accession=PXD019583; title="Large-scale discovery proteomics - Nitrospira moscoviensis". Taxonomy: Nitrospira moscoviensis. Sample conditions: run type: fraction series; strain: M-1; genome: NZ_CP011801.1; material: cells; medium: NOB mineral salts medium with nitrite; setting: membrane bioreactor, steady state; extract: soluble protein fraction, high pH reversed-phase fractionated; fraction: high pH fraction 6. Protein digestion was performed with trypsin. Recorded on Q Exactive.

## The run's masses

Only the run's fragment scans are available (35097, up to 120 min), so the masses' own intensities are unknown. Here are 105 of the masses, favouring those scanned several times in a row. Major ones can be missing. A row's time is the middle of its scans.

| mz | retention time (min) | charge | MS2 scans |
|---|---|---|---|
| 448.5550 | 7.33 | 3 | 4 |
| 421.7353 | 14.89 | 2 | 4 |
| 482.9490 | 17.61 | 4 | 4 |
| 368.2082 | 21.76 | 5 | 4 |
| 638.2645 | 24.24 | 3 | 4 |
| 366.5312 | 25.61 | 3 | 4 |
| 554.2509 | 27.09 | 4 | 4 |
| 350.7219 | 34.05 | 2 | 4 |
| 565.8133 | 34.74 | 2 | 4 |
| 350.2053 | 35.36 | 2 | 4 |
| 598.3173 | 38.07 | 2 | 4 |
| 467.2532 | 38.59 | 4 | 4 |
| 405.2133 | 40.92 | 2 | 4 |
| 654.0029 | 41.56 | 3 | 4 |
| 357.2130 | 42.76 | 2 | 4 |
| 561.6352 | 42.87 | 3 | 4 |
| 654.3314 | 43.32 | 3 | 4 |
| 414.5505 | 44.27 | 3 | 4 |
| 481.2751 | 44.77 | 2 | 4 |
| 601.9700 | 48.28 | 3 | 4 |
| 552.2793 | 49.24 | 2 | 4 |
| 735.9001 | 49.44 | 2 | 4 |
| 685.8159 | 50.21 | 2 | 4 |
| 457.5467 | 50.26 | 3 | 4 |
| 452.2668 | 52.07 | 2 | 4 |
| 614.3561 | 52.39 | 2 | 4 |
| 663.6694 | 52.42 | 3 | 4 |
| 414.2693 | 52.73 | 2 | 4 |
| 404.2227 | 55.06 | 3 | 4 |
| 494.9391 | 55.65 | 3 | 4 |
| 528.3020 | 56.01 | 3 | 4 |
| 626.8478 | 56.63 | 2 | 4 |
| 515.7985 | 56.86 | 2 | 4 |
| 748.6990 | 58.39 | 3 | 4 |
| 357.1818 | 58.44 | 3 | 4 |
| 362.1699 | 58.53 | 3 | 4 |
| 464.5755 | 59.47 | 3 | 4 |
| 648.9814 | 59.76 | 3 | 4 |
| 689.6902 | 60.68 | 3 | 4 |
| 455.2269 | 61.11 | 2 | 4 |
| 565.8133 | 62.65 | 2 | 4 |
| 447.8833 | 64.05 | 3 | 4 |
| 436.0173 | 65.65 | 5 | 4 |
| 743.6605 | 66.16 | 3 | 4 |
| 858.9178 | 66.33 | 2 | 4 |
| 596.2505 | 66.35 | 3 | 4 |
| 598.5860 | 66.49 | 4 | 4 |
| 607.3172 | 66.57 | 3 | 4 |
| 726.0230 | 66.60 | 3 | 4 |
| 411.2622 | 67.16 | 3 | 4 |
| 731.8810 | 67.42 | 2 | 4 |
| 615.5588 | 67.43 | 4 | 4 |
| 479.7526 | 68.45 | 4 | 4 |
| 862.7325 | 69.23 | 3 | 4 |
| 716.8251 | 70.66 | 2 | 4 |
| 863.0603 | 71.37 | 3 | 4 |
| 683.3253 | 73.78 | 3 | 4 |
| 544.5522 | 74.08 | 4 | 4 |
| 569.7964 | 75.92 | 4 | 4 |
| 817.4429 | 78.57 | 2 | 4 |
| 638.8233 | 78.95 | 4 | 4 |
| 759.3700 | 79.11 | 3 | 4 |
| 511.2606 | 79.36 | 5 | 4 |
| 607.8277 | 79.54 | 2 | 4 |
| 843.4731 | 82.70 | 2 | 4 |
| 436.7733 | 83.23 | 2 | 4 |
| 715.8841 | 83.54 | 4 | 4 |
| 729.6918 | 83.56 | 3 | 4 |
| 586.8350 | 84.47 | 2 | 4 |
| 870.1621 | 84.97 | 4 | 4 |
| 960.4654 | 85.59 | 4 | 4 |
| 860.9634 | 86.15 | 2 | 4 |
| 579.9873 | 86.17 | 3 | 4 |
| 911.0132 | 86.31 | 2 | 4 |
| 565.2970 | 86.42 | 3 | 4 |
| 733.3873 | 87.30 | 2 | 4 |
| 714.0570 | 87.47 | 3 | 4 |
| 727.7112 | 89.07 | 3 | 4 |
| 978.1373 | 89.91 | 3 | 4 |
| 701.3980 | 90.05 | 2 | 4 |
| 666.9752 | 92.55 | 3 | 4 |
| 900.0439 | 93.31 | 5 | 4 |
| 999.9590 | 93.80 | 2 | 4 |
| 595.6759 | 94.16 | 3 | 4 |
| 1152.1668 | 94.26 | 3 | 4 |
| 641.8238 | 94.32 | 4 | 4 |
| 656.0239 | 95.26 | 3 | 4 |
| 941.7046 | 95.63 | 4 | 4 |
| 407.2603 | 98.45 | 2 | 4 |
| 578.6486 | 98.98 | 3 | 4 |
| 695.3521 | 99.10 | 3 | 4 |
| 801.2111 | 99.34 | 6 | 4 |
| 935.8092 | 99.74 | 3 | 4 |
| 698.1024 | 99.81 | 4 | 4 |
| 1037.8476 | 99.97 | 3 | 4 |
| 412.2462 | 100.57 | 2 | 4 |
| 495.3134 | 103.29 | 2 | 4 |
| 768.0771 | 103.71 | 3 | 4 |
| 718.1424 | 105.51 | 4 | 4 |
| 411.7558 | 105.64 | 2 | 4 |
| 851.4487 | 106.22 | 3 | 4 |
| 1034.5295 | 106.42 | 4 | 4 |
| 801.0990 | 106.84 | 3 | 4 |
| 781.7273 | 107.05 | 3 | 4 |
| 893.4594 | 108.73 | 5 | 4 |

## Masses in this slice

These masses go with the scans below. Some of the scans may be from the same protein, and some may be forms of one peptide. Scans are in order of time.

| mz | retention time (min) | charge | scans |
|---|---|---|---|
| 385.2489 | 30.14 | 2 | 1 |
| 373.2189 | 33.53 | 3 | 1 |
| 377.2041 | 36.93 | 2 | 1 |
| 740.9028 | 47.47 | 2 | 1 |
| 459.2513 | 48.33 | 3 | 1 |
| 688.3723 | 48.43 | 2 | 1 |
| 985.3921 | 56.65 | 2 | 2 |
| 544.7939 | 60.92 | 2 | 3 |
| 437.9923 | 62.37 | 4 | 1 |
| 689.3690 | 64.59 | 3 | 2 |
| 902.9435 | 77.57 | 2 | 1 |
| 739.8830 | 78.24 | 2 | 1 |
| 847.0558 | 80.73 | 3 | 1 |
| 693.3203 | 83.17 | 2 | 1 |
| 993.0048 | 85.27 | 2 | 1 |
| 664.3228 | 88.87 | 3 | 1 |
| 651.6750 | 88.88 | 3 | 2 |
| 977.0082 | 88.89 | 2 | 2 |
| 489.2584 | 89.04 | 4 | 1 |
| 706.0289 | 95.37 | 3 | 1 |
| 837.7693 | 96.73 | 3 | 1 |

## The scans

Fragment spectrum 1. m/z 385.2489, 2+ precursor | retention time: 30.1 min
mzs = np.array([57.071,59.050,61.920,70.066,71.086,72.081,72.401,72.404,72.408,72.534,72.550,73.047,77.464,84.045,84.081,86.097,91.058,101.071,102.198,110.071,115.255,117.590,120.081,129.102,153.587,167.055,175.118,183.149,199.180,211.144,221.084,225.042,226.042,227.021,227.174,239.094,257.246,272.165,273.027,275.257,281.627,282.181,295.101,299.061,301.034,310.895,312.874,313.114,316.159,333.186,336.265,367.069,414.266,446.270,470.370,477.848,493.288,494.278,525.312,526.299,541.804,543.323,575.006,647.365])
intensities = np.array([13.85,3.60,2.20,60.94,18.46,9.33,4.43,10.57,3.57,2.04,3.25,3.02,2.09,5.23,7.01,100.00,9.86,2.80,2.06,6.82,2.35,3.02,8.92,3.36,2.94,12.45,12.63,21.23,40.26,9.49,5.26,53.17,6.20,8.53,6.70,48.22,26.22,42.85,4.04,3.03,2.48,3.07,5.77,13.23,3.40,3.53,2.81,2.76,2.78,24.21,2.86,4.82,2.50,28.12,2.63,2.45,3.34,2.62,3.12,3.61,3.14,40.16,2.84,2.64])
Best candidate: LIPIASR (uncertain, 55%); else LLPLASR (outside chance, 30%)
These differ only by I and L, which have the same mass.
From: Outer membrane lipoprotein-sorting protein (NITMOv2_1466, A0A0K2GAB4)
Identified fragments, taking the likeliest candidate: imm. L/I 86.097 | imm. P 70.066 | y_5++ 272.165 | a_2 199.180 | y_5 543.323 | y_4 446.270 | y_3 333.186 | internal IP-CO 183.149 | y_1 175.118 | internal IP 211.144 | b_2 227.174 | y_5-NH3 526.299 | y_5-H2O 525.312 | internal PIA 282.181 | y_3-NH3 316.159

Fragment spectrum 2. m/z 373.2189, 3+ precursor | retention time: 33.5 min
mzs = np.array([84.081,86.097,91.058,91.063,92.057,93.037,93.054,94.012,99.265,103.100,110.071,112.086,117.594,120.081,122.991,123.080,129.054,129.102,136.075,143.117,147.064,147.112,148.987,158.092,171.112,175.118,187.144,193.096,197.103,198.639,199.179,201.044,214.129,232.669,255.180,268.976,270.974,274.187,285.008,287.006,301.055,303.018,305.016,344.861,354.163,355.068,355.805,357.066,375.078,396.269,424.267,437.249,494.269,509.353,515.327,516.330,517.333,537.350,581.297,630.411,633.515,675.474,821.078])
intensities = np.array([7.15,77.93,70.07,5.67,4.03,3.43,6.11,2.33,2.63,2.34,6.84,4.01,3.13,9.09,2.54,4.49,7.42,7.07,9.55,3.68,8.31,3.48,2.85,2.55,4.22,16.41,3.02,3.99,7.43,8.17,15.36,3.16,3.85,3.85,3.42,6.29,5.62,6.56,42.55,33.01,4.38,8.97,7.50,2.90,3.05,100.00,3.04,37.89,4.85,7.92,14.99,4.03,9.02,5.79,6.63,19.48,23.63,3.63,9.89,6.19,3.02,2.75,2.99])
Best candidate: GRPLLSGYVR (secure, 99%)
From: Indoleamine 2,3-dioxygenase (NITMOv2_0702, A0A0K2G855)
Identified fragments: imm. L/I 86.097 | y_1 175.118 | b_4 424.267 | y_5 581.297 | imm. Y 136.075 | y_4 494.269 | a_4 396.269 | b_2-NH3 197.103 | y_2 274.187 | a_5 509.353 | y_3 437.249 | imm. R-NH3 112.086 | b_2 214.129 | b_5 537.350 | y_1-NH3 158.092

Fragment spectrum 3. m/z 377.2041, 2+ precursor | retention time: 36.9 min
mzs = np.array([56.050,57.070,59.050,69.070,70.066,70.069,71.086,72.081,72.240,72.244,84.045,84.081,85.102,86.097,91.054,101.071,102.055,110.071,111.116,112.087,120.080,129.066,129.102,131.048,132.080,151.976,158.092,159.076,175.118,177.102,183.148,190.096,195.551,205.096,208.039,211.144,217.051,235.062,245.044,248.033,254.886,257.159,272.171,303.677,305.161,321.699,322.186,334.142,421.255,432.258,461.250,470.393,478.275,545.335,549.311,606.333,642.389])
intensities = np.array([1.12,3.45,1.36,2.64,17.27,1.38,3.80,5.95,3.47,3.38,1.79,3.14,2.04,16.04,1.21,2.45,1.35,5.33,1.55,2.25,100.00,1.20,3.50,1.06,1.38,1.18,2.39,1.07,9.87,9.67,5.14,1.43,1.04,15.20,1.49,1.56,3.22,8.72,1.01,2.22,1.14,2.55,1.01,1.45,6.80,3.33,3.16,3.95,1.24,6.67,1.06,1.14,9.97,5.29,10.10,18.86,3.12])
Best candidate: FGAGVFR (secure, 99%)
From: NADH-quinone oxidoreductase subunit B (nuoB, A0A0K2G7Q1)
Identified fragments: imm. F 120.080 | y_6 606.333 | b_2 205.096 | y_5 549.311 | y_4 478.275 | y_1 175.118 | a_2 177.102 | y_2-NH3 305.161 | imm. V 72.081 | y_2 322.186 | internal GA-CO 101.071 | y_1-NH3 158.092 | imm. R-NH3 112.087 | y_3 421.255 | internal GA 129.066 | y_4-NH3 461.250

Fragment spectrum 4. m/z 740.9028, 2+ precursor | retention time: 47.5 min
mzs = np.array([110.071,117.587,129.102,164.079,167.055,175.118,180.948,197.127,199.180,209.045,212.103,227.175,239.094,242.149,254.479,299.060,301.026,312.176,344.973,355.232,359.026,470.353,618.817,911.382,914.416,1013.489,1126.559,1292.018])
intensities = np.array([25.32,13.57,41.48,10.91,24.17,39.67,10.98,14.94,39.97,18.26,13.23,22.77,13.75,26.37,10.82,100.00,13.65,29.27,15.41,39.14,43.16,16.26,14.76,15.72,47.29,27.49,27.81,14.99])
Best candidate: LLQLVTEHGSIDR (probable, 90%)
From: MEKHLA domain-containing protein (NITMOv2_4814, A0A0K2GKM4)
Identified fragments: y_8 914.416 | a_2 199.180 | y_1 175.118 | b_3 355.232 | y_10 1126.559 | y_9 1013.489 | imm. H 110.071 | b_2 227.175 | y_11-H2O++ 618.817

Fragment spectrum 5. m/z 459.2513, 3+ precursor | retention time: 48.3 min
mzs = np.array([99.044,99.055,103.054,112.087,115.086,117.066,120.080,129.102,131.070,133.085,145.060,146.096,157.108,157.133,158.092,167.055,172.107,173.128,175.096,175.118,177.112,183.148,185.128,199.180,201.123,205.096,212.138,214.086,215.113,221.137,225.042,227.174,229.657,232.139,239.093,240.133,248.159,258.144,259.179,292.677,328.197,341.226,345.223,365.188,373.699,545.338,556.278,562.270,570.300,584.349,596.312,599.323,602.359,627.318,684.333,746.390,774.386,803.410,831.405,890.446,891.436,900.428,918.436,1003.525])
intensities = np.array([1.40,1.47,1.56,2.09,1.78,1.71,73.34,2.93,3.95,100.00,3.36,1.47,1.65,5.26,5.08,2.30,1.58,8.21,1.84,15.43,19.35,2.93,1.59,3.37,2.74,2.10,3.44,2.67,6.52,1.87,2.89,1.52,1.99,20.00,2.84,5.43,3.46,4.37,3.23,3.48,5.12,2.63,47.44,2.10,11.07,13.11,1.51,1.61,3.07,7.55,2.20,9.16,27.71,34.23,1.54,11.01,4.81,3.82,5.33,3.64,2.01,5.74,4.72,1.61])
Best candidate: AIRDGGGFGSIIGR (secure, 99%)
From: fructose-bisphosphate aldolase (fbaB, A0A0K2GFX6)
Identified fragments: imm. F 120.080 | y_3 345.223 | b_7 627.318 | y_6 602.359 | y_2 232.139 | y_1 175.118 | y_5 545.338 | a_8 746.390 | a_7 599.323 | internal SI-CO 173.128 | y_6-H2O 584.349 | y_2-NH3 215.113 | b_10-H2O 900.428 | internal GSI-H2O 240.133 | b_9 831.405 | a_2 157.133 | y_3-NH3 328.197 | y_1-NH3 158.092 | b_8 774.386 | b_10 918.436 | internal GSI 258.144 | a_9 803.410 | a_10 890.446 | y_6-H2O++ 292.677 | internal II-CO 199.180 | internal GS 145.060 | b_6 570.300 | internal SI 201.123 | b_3 341.226 | y_12++ 596.312 | internal GF 205.096 | imm. R-NH3 112.087 | y_4++ 229.657 | internal GS-CO 117.066 | y_1-H2O 157.108 | b_2 185.128 | internal II 227.174

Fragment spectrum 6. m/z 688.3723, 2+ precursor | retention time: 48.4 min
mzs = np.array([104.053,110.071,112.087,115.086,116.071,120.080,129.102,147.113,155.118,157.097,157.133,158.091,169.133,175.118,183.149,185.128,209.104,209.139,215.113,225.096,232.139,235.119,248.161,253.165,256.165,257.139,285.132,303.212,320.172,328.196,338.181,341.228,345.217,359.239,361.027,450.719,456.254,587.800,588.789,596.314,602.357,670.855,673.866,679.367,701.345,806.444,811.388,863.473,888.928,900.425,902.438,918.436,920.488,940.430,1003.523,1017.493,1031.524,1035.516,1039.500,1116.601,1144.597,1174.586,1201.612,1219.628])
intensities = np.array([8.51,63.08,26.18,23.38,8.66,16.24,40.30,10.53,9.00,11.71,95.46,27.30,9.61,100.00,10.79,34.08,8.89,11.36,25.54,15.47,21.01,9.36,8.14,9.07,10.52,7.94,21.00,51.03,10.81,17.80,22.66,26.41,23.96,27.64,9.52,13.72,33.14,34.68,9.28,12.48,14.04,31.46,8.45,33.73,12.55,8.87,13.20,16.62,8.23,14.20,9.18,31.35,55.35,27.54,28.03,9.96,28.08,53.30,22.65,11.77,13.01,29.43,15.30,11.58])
The same neutral mass as scan 5, at another charge and at about the same time. The peaks in common include that scan's b_2, b_3, b_10, y_1, y_2, y_6 and y_12++.
Best candidate: AIRDGGGFGSIIGR (secure, 99%)
From: fructose-bisphosphate aldolase (fbaB, A0A0K2GFX6)
Identified fragments: y_1 175.118 | a_2 157.133 | y_10 920.488 | y_11 1035.516 | y_12-NH3++ 587.800 | b_2 185.128 | precursor-H2O++ 679.367 | b_4 456.254 | b_10 918.436 | y_12-NH3 1174.586 | b_11 1031.524 | a_11 1003.523 | y_1-NH3 158.091 | b_3 341.228 | imm. R-NH3 112.087 | y_2-NH3 215.113 | y_2 232.139 | y_3-NH3 328.196 | y_9 863.473 | imm. F 120.080 | b_13 1201.612 | b_10-H2O 900.425 | y_6 602.357 | b_10-H2O++ 450.719 | b_12 1144.597 | y_12++ 596.314 | y_11-H2O 1017.493 | y_8 806.444

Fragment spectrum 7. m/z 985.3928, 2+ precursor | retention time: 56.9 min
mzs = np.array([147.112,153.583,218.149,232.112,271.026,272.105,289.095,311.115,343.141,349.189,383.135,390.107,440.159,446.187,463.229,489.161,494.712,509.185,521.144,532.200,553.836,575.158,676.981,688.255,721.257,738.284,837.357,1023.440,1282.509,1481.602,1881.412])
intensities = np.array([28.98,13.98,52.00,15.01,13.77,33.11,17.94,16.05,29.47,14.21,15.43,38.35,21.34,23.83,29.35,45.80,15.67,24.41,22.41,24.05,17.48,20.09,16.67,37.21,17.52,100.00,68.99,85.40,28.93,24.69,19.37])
Best candidate: C[+39.9949]KGC[+57.0215]AQC[+57.0215]VWVC[+57.0215]DNMAK (favoured, 70%)
From: 2-oxoglutarate:ferredoxin oxidoreductase, epsilon subunit (forE, A0A0K2G817), if the peptide is right
Identified fragments: y_6 738.284 | y_8 1023.440 | y_7 837.357 | y_2 218.149 | b_4 489.161 | internal C[+57.0215]DN 390.107 | b_6 688.255 | b_2 272.105 | y_4 463.229 | y_1 147.112 | internal C[+57.0215]VW 446.187 | internal C[+57.0215]DNM 521.144 | internal QC[+57.0215] 289.095 | y_6-NH3 721.257 | b_3-H2O 311.115 | y_3 349.189

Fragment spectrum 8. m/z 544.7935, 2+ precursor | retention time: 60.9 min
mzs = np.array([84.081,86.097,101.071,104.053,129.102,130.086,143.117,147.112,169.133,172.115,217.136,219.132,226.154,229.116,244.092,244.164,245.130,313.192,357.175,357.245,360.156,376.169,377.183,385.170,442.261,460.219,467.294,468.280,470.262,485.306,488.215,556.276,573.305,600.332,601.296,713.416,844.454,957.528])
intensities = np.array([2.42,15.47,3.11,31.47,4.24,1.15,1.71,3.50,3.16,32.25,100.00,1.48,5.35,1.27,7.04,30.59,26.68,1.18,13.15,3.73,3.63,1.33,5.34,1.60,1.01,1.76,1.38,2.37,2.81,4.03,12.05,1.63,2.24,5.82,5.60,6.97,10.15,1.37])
Best candidate: MIMIDQLPK (secure, 99%)
From: 2-oxoglutarate:ferredoxin oxidoreductase, epsilon subunit (forE, A0A0K2G817)
Identified fragments: a_2 217.136 | imm. M 104.053 | y_2 244.164 | b_2 245.130 | imm. L/I 86.097 | internal IDQ 357.175 | internal MIDQ 488.215 | y_7 844.454 | internal DQ 244.092 | y_6 713.416 | y_5 600.332 | y_2-H2O 226.154 | y_1-H2O 129.102 | y_4 485.306 | y_3 357.245 | internal MID 360.156 | y_1 147.112 | imm. Q 101.071 | internal IDQL 470.262 | imm. K-NH3 84.081 | y_4-NH3 468.280 | y_4-H2O 467.294 | b_3 376.169 | internal ID 229.116 | y_1-NH3 130.086

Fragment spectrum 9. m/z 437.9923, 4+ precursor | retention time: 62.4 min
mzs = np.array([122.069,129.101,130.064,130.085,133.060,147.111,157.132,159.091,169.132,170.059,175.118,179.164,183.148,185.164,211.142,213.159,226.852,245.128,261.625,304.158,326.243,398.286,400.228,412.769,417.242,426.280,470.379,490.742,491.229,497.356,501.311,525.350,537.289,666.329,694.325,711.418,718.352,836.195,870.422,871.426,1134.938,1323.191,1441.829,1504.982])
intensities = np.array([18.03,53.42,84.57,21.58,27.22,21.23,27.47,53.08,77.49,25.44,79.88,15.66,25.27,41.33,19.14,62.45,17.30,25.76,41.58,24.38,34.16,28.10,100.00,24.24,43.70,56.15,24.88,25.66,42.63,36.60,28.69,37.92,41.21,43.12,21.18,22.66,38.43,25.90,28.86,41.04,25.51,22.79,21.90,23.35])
Best candidate: LVILPVDQGFEHGPAR isolated at M+1 (probable, 90%)
From: fructose-bisphosphate aldolase (fbaB, A0A0K2GFX6)
Identified fragments: y_4 400.228 | y_1 175.118 | b_2 213.159 | y_6 666.329 | y_9-NH3++ 491.229 | a_2 185.164 | y_5 537.289 | y_8 iso1 871.426 | b_3 326.243 | y_8 870.422

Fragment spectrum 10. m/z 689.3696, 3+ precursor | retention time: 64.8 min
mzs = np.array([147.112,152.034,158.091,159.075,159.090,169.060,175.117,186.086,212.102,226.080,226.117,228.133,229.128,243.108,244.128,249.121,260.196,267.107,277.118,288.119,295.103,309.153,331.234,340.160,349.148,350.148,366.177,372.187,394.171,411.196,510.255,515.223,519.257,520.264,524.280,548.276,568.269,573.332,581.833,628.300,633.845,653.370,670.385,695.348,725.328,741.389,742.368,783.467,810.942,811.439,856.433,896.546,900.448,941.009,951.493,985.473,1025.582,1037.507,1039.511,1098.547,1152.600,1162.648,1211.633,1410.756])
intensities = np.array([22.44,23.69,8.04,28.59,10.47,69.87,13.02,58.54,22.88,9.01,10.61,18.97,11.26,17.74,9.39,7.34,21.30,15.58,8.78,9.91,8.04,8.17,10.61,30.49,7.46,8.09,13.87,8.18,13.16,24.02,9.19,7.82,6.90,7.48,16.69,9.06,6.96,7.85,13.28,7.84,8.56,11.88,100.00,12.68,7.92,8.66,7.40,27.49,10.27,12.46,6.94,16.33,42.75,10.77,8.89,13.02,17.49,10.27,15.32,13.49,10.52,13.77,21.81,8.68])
Best candidate: GQGSVQVTFHEIIPNQALK (secure, 99%)
From: Outer membrane lipoprotein-sorting protein (NITMOv2_1466, A0A0K2GAB4)
Identified fragments: y_6 670.385 | b_2-NH3 169.060 | b_2 186.086 | internal PNQ 340.160 | y_7 783.467 | b_5-H2O 411.196 | internal PN 212.102 | y_1 147.112 | y_2 260.196 | internal VQ 228.133 | b_3 243.108 | y_9 1025.582 | internal PNQAL 524.280 | y_8 896.546 | internal HE 267.107 | y_10 1162.648 | y_10++ 581.833 | y_14-NH3++ iso1 811.439 | y_17++ 941.009 | internal GSV-H2O 226.117 | y_3 331.234 | y_14-NH3++ 810.942 | internal GSV 244.128 | b_3-NH3 226.080 | b_18-H2O++ 951.493 | y_12 1410.756 | internal QGSV 372.187 | a_2 158.091 | y_5 573.332 | internal TFHE 515.223 | internal TF 249.121

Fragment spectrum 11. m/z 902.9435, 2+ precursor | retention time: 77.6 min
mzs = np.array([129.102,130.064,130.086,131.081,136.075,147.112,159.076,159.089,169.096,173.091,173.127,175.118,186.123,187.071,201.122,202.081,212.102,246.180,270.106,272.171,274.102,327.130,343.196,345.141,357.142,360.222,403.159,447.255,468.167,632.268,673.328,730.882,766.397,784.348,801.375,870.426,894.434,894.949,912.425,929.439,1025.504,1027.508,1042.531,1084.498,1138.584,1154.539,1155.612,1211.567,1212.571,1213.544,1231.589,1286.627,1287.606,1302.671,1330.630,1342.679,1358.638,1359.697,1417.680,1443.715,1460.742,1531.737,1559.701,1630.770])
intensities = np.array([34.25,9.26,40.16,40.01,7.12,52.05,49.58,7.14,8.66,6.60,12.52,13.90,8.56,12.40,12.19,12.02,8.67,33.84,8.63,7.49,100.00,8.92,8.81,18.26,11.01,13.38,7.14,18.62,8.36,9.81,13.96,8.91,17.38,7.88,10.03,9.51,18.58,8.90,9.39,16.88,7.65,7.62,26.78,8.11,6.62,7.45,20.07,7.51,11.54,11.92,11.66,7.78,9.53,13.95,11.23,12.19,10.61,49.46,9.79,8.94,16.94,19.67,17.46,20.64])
Best candidate: unknown

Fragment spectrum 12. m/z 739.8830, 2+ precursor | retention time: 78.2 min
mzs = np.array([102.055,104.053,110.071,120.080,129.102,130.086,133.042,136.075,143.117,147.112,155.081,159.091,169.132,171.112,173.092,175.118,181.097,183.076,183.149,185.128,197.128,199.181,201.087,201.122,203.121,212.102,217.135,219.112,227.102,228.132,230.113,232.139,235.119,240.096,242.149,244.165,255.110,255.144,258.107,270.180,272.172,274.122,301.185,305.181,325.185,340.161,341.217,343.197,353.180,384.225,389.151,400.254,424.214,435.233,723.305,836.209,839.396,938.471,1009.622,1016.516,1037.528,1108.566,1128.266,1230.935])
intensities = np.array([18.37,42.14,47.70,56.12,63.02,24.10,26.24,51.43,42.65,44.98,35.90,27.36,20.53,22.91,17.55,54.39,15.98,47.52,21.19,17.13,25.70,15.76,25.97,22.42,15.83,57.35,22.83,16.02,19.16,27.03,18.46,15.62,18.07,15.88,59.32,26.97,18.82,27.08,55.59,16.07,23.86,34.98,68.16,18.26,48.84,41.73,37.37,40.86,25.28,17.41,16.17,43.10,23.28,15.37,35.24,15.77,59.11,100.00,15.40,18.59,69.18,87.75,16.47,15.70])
Best candidate: EAGLAVVVW[+31.9898]SYPR (probable, 85%)
From: fructose-bisphosphate aldolase (fbaB, A0A0K2GFX6)
Identified fragments: y_7 938.471 | y_9 1108.566 | y_8 1037.528 | internal AGL 242.149 | y_6 839.396 | b_3 258.107 | y_1 175.118 | imm. Y 136.075 | b_2-H2O 183.076 | internal GLAV 341.217 | y_5-NH3 723.305 | imm. W 159.091 | y_2-NH3 255.144 | b_2 201.087 | b_4-H2O 353.180 | y_2 272.172 | b_5-H2O 424.214 | a_3 230.113 | a_1 102.055 | a_2 173.092 | internal AVV 270.180 | b_3-H2O 240.096 | y_3 435.233

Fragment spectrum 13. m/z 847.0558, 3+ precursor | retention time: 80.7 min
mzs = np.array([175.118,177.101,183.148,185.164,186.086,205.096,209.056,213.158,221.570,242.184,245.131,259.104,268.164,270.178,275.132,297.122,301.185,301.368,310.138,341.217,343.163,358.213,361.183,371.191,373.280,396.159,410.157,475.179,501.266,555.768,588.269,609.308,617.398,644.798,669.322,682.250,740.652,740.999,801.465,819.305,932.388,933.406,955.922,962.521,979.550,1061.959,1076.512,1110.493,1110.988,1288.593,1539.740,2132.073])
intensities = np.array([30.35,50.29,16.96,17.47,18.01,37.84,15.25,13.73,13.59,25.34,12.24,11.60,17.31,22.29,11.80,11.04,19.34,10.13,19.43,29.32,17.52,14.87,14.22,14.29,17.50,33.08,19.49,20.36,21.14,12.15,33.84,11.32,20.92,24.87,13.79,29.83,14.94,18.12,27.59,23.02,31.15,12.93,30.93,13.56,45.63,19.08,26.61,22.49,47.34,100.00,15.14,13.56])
Best candidate: GFLPPDPC[+57.0215]DHLPDC[+57.0215]DTLNQLGR isolated at M+2 (probable, 90%)
From: Indoleamine 2,3-dioxygenase (NITMOv2_0702, A0A0K2G855)
Identified fragments: y_11 1288.593 | a_2 177.101 | y_19++ iso1 1110.988 | b_2 205.096 | y_16++ 955.922 | y_1 175.118 | internal PPDPC[+57.0215]D 682.250 | y_9 1076.512 | y_11++ 644.798 | y_19++ 1110.493 | internal PPD 310.138 | y_18++ 1061.959 | internal FLP 358.213

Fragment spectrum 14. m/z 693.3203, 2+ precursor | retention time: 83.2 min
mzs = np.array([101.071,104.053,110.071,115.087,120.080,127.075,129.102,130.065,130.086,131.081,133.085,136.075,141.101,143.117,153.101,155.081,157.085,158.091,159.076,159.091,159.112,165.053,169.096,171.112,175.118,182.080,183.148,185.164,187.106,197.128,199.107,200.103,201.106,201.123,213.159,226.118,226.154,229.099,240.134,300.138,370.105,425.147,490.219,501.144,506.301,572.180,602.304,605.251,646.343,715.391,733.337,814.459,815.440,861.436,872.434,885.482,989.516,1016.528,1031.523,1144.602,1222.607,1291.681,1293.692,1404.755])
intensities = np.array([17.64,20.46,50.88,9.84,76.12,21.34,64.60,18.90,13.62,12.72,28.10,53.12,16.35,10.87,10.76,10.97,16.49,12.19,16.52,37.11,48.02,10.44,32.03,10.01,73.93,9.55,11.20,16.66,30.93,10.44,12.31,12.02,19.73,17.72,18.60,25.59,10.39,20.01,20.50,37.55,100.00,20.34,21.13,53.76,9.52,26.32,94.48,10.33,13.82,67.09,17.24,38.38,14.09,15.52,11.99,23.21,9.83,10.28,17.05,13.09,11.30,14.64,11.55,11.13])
Best candidate: C[+39.9949]EPMAVLPMAQR (favoured, 70%)
From: Urease subunit alpha (ureC, A0A0K2G9Q9), if the peptide is right
Identified fragments: b_3 370.105 | y_5 602.304 | y_1 175.118 | y_6 715.391 | b_4 501.144 | y_7 814.459 | internal PMA 300.138 | b_5 572.180 | y_8 885.482 | imm. M 104.053 | imm. Q 101.071 | y_1-NH3 158.091 | y_9 1016.528

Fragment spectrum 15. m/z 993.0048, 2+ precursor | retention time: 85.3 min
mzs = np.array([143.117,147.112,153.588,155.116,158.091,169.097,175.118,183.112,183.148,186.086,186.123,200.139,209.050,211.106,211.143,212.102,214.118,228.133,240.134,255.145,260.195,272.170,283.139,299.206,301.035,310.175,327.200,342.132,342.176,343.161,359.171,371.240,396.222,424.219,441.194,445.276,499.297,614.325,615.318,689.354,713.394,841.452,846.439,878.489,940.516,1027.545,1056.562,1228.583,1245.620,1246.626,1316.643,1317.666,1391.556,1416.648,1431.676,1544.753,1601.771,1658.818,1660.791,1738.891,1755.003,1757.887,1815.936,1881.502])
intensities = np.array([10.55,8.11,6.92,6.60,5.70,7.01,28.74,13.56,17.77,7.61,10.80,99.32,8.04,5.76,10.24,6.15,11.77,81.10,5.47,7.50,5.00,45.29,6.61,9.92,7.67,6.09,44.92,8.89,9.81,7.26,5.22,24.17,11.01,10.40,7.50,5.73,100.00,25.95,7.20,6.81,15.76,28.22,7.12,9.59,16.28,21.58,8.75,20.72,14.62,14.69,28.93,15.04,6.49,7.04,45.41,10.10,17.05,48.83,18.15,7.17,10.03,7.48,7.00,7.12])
Best candidate: NLVGGIDAW[+31.9898]SVQVDGAVPR (probable, 90%)
From: Putative Thiosulfate sulfurtransferase GlpE (NITMOv2_4164, A0A0K2GI61)
Identified fragments: y_5 499.297 | a_2 200.139 | b_2 228.133 | y_16 1658.818 | y_13 1431.676 | y_2 272.170 | b_3 327.200 | y_12 1316.643 | y_1 175.118 | y_8 841.452 | y_6 614.325 | y_3 371.240 | y_10 1027.545 | y_11-NH3 1228.583 | y_15 1601.771 | y_9 940.516 | y_7 713.394 | y_11 iso1 1246.626 | y_11 1245.620 | internal VGG 214.118 | b_5-NH3 424.219 | y_14 1544.753 | a_3 299.206 | y_2-NH3 255.145 | y_17 1757.887 | internal QVD 343.161 | b_3-NH3 310.175 | b_2-NH3 211.106 | y_1-NH3 158.091

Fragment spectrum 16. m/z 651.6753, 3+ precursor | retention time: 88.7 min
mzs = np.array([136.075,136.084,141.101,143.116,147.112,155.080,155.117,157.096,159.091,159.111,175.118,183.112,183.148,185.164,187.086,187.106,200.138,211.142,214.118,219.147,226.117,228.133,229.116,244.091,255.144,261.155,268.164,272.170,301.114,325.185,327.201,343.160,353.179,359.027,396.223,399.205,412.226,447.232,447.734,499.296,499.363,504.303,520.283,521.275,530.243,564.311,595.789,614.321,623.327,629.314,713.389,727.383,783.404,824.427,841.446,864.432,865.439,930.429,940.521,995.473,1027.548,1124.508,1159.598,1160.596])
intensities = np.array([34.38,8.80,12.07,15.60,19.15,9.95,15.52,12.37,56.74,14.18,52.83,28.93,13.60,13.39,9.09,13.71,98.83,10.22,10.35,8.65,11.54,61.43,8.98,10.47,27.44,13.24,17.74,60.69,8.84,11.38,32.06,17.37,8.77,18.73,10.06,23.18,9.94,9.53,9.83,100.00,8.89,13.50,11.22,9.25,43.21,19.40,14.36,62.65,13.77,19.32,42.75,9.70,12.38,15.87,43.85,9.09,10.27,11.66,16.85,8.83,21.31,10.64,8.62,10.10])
Compared with scan 15, the neutral mass is about 31.99 Da lighter. The peaks in common include scan 15's y_1, y_2, y_5, y_6, y_7, y_8, y_9 and y_10.
Best candidate: NLVGGIDAWSVQVDGAVPR (secure, 99%)
From: Putative Thiosulfate sulfurtransferase GlpE (NITMOv2_4164, A0A0K2GI61)
Identified fragments: y_5 499.296 | a_2 200.138 | y_6 614.321 | b_2 228.133 | y_2 272.170 | imm. W 159.091 | y_1 175.118 | y_8 841.446 | y_7 713.389 | b_3 327.201 | y_2-NH3 255.144 | y_10 1027.548 | internal AVP 268.164 | internal QVD 343.160 | y_9 940.521 | y_8-NH3 824.427 | internal SV-CO 159.111 | internal SV 187.106 | internal VG 157.096 | internal GAVP 325.185 | internal DGA 244.091 | internal VGG 214.118 | y_8-H2O++ 412.226 | internal ID 229.116

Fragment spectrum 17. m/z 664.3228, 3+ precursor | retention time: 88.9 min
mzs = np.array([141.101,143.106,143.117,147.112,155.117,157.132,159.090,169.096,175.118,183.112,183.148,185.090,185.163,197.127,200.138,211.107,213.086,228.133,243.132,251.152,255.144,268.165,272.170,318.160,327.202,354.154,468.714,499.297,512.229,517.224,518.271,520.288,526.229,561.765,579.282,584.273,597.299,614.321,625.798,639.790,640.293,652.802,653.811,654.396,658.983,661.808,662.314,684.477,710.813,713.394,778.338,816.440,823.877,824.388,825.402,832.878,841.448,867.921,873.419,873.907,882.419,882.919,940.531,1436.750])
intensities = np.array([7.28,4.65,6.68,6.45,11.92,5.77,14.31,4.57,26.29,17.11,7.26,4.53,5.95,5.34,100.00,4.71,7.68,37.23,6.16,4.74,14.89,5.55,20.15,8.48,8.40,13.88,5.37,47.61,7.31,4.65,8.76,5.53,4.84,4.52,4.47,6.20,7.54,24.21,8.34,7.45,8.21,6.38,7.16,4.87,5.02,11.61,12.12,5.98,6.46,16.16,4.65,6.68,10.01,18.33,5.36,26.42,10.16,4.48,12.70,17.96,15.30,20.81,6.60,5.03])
Compared with scan 16, this peptide measures about 37.94 Da heavier. The peaks in common include scan 16's b_2, b_3, y_1, y_2, y_5, y_6, y_7 and y_8.
Best candidate: NLVGGIDAWSVQVDGAVPR with a calcium ion in place of two protons (+37.947 Da); the site is not settled (probable, 90%)
From: Putative Thiosulfate sulfurtransferase GlpE (NITMOv2_4164, A0A0K2GI61)
Identified fragments: a_2 200.138 | y_5 499.297 | b_2 228.133 | y_16++ 832.878 | y_1 175.118 | y_6 614.321 | y_17++ iso1 882.919 | y_2 272.170 | y_17-NH3++ 873.907 | y_7 713.394 | y_17++ 882.419 | y_2-NH3 255.144 | imm. W 159.090 | y_17-H2O++ 873.419 | y_8 841.448 | y_16-H2O++ 823.877 | b_3 327.202 | y_6-NH3 597.299 | y_13-NH3++ 710.813 | internal AVP 268.165 | internal VP 197.127 | b_2-NH3 211.107 | b_8 778.338

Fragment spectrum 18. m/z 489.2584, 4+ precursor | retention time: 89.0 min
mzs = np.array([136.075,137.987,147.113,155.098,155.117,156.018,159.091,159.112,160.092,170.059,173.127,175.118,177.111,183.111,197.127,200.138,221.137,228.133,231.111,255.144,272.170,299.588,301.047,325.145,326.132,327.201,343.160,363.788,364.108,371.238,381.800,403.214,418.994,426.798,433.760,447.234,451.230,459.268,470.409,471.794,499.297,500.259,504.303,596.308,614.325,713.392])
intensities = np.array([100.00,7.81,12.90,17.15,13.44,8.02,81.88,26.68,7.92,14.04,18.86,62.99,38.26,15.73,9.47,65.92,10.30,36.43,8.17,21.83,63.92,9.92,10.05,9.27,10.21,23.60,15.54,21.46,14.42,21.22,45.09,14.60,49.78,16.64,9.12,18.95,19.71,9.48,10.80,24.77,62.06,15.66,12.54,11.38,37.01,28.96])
Best candidate: NLVGGIDAWSVQVDGAVPR isolated at M+1 (probable, 90%)
From: Putative Thiosulfate sulfurtransferase GlpE (NITMOv2_4164, A0A0K2GI61)
Identified fragments: imm. W 159.091 | a_2 200.138 | y_2 272.170 | y_1 175.118 | y_5 499.297 | y_6 614.325 | b_2 228.133 | y_7 713.392 | b_3 327.201 | y_2-NH3 255.144 | y_3 371.238 | internal QVD 343.160 | y_6-H2O 596.308 | internal VP 197.127 | imm. W iso1 160.092

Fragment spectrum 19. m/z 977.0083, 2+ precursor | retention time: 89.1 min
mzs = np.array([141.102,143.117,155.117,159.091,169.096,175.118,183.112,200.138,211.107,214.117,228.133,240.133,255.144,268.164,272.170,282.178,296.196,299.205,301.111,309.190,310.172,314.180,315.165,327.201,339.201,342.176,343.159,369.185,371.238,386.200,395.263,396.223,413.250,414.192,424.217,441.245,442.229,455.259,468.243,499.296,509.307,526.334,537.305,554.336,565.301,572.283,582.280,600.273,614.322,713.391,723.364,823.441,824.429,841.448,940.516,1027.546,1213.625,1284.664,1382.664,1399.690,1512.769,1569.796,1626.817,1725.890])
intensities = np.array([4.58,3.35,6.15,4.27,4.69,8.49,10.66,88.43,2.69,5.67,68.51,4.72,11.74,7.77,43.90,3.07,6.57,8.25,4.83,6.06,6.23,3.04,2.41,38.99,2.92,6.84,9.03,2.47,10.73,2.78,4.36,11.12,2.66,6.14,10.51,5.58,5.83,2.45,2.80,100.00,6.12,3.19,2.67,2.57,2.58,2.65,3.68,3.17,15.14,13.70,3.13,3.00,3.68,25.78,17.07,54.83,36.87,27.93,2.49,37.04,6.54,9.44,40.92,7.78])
The same neutral mass as scan 16, at another charge and at about the same time. The peaks in common include scan 16's y_1, y_2, y_5, y_6, y_7, y_8, y_9 and y_10.
Best candidate: NLVGGIDAWSVQVDGAVPR (secure, 99%)
From: Putative Thiosulfate sulfurtransferase GlpE (NITMOv2_4164, A0A0K2GI61)
Identified fragments: y_5 499.296 | a_2 200.138 | b_2 228.133 | y_10 1027.546 | y_2 272.170 | y_16 1626.817 | b_3 327.201 | y_13 1399.690 | y_11 1213.625 | y_12 1284.664 | y_8 841.448 | y_9 940.516 | y_6 614.322 | y_7 713.391 | y_2-NH3 255.144 | y_3 371.238 | b_5-NH3 424.217 | y_15 1569.796 | internal QVD 343.159 | y_1 175.118 | a_3 299.205 | y_17 1725.890 | internal AVP 268.164 | y_14 1512.769 | b_3-NH3 310.172 | b_3-H2O 309.190 | internal VQVD 442.229 | internal VGG 214.117 | b_5 441.245 | imm. W 159.091 | y_8-NH3 824.429 | b_8-NH3 723.364 | y_8-H2O 823.441 | b_2-NH3 211.107 | b_6-NH3 537.305 | a_5 413.250 | y_13-NH3 1382.664 | internal SVQ 315.165

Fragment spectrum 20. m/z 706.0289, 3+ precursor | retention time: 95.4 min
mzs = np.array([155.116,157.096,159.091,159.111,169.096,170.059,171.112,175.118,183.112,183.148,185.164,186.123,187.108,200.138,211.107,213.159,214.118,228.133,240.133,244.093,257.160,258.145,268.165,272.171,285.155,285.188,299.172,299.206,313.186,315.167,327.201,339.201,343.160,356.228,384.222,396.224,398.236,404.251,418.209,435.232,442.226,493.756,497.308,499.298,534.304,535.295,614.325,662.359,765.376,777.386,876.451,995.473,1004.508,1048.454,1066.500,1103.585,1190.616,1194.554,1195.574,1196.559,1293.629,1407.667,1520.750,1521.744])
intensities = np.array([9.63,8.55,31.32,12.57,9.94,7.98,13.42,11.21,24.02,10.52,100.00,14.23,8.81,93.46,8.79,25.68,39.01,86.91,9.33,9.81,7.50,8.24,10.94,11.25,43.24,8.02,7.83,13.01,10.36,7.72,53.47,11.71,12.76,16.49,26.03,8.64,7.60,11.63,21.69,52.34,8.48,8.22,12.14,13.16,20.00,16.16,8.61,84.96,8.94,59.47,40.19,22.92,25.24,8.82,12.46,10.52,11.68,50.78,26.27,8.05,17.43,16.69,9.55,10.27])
Relative to scan 16, this peptide measures about 163.06 Da heavier. Shared peaks include scan 16's b_2 and b_3. Moved by the same mass: scan 16's y_2 to 435.232 (y_3 here), y_5 to 662.359 (y_6 here), y_6 to 777.386 (y_7 here), y_7 to 876.451 (y_8 here), y_8 to 1004.508 (y_9 here).
Best candidate: NLVGGIDAWSVQVDGAVPRY (secure, 98%)
From: Putative Thiosulfate sulfurtransferase GlpE (NITMOv2_4164, A0A0K2GI61)
Identified fragments: internal LV-CO 185.164 | a_2 200.138 | b_2 228.133 | y_6 662.359 | y_7 777.386 | b_3 327.201 | y_3 435.232 | y_8 876.451 | internal VGG 214.118 | imm. W 159.091 | b_4 384.222 | internal LV 213.159 | y_9 1004.508 | y_3-NH3 418.209 | y_4 534.304 | a_4 356.228 | internal GI 171.112 | a_3 299.206 | internal QVD 343.160 | internal SV-CO 159.111 | y_11 1190.616 | internal AVP 268.165 | y_10 1103.585 | internal SV-H2O 169.096 | internal DGA 244.093 | internal SV 187.108 | b_2-NH3 211.107 | internal VG 157.096 | internal VQVD 442.226 | y_9-H2O++ 493.756 | internal SVQ 315.167

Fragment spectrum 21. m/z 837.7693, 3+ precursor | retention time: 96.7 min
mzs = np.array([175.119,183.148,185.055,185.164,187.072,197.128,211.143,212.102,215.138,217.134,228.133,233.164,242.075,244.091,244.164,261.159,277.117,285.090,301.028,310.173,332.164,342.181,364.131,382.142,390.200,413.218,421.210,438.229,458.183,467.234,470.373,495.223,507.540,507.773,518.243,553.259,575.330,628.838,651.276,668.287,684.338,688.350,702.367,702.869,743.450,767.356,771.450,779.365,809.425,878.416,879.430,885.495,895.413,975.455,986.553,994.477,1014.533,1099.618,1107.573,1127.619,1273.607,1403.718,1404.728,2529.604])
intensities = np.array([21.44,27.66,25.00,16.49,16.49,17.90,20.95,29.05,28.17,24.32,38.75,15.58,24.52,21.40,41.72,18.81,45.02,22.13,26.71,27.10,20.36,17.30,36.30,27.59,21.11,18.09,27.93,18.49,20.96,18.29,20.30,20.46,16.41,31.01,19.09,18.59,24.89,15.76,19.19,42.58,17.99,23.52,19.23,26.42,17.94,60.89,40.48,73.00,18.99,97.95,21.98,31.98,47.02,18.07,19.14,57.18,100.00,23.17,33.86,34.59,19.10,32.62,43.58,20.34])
Best candidate: LRGFTPVGGELFELVQVDDQYK isolated at M+1 (secure, 99%)
From: Outer membrane lipoprotein-sorting protein (NITMOv2_1466, A0A0K2GAB4)
Identified fragments: b_10 1014.533 | y_6 767.356 | y_8 994.477 | y_7 895.413 | b_13 iso1 1404.728 | y_5 668.287 | b_7 771.450 | b_11 1127.619 | y_9 1107.573 | b_13 1403.718 | b_9 885.495 | b_10++ 507.773 | y_3-NH3 421.210 | y_2 310.173 | b_13++ iso1 702.869 | b_5 575.330 | a_11 1099.618 | internal GGE 244.091 | internal ELF 390.200 | internal QVDD 458.183 | b_13++ 702.367 | y_4 553.259 | y_3 438.229 | a_7 743.450 | b_12-H2O++ 628.838

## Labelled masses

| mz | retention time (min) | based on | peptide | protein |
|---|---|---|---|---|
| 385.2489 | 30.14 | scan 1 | LIPIASR (I or L uncertain) | Outer membrane lipoprotein-sorting protein (A0A0K2GAB4) |
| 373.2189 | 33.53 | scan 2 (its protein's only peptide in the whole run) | GRPLLSGYVR | Indoleamine 2,3-dioxygenase (A0A0K2G855) (rests on one peptide) |
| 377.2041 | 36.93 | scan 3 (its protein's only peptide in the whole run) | FGAGVFR | nuoB (rests on one peptide) |
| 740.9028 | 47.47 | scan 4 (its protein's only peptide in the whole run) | LLQLVTEHGSIDR | MEKHLA domain-containing protein (A0A0K2GKM4) (rests on one peptide) |
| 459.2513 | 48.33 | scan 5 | AIRDGGGFGSIIGR | fbaB |
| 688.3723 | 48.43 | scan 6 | AIRDGGGFGSIIGR | fbaB |
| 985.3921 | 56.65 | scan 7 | C[+39.9949]KGC[+57.0215]AQC[+57.0215]VWVC[+57.0215]DNMAK (uncertain) | forE, if the peptide is right |
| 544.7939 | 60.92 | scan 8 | MIMIDQLPK | forE |
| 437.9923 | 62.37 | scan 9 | LVILPVDQGFEHGPAR isolated at M+1 | fbaB |
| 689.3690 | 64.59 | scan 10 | GQGSVQVTFHEIIPNQALK | Outer membrane lipoprotein-sorting protein (A0A0K2GAB4) |
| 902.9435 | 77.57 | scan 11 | not assigned | - |
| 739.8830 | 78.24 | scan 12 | EAGLAVVVW[+31.9898]SYPR | fbaB |
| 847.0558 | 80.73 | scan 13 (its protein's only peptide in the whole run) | GFLPPDPC[+57.0215]DHLPDC[+57.0215]DTLNQLGR isolated at M+2 | Indoleamine 2,3-dioxygenase (A0A0K2G855) (rests on one peptide) |
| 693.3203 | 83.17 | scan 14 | C[+39.9949]EPMAVLPMAQR (uncertain) | ureC, if the peptide is right |
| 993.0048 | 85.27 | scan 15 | NLVGGIDAW[+31.9898]SVQVDGAVPR | Putative Thiosulfate sulfurtransferase GlpE (A0A0K2GI61) |
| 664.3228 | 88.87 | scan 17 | NLVGGIDAWSVQVDGAVPR, carrying a calcium ion in place of two protons (+37.947 Da) at an undetermined site | Putative Thiosulfate sulfurtransferase GlpE (A0A0K2GI61) |
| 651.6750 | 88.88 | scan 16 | NLVGGIDAWSVQVDGAVPR | Putative Thiosulfate sulfurtransferase GlpE (A0A0K2GI61) |
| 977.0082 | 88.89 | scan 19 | NLVGGIDAWSVQVDGAVPR | Putative Thiosulfate sulfurtransferase GlpE (A0A0K2GI61) |
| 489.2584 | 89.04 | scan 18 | NLVGGIDAWSVQVDGAVPR isolated at M+1 | Putative Thiosulfate sulfurtransferase GlpE (A0A0K2GI61) |
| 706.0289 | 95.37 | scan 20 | NLVGGIDAWSVQVDGAVPRY | Putative Thiosulfate sulfurtransferase GlpE (A0A0K2GI61) |
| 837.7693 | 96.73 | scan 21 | LRGFTPVGGELFELVQVDDQYK isolated at M+1 | Outer membrane lipoprotein-sorting protein (A0A0K2GAB4) |

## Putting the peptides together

- Scans 1, 10 and 21: 3 peptides of Outer membrane lipoprotein-sorting protein (NITMOv2_1466, A0A0K2GAB4). These scans cover residues 83-89, 104-125 and 268-286 of its 294 residues.
- Scans 2 and 13: 2 peptides of Indoleamine 2,3-dioxygenase (NITMOv2_0702, A0A0K2G855). These scans cover residues 21-42 and 318-327 of its 402 residues.
- Scans 5, 6, 9 and 12: 3 peptides of fructose-bisphosphate aldolase (fbaB, A0A0K2GFX6). These scans cover residues 38-53, 161-173 and 268-281 of its 307 residues.
- Scans 15, 16, 17, 18, 19 and 20: 2 peptides of Putative Thiosulfate sulfurtransferase GlpE (NITMOv2_4164, A0A0K2GI61). These scans cover residues 87-106 of its 106 residues.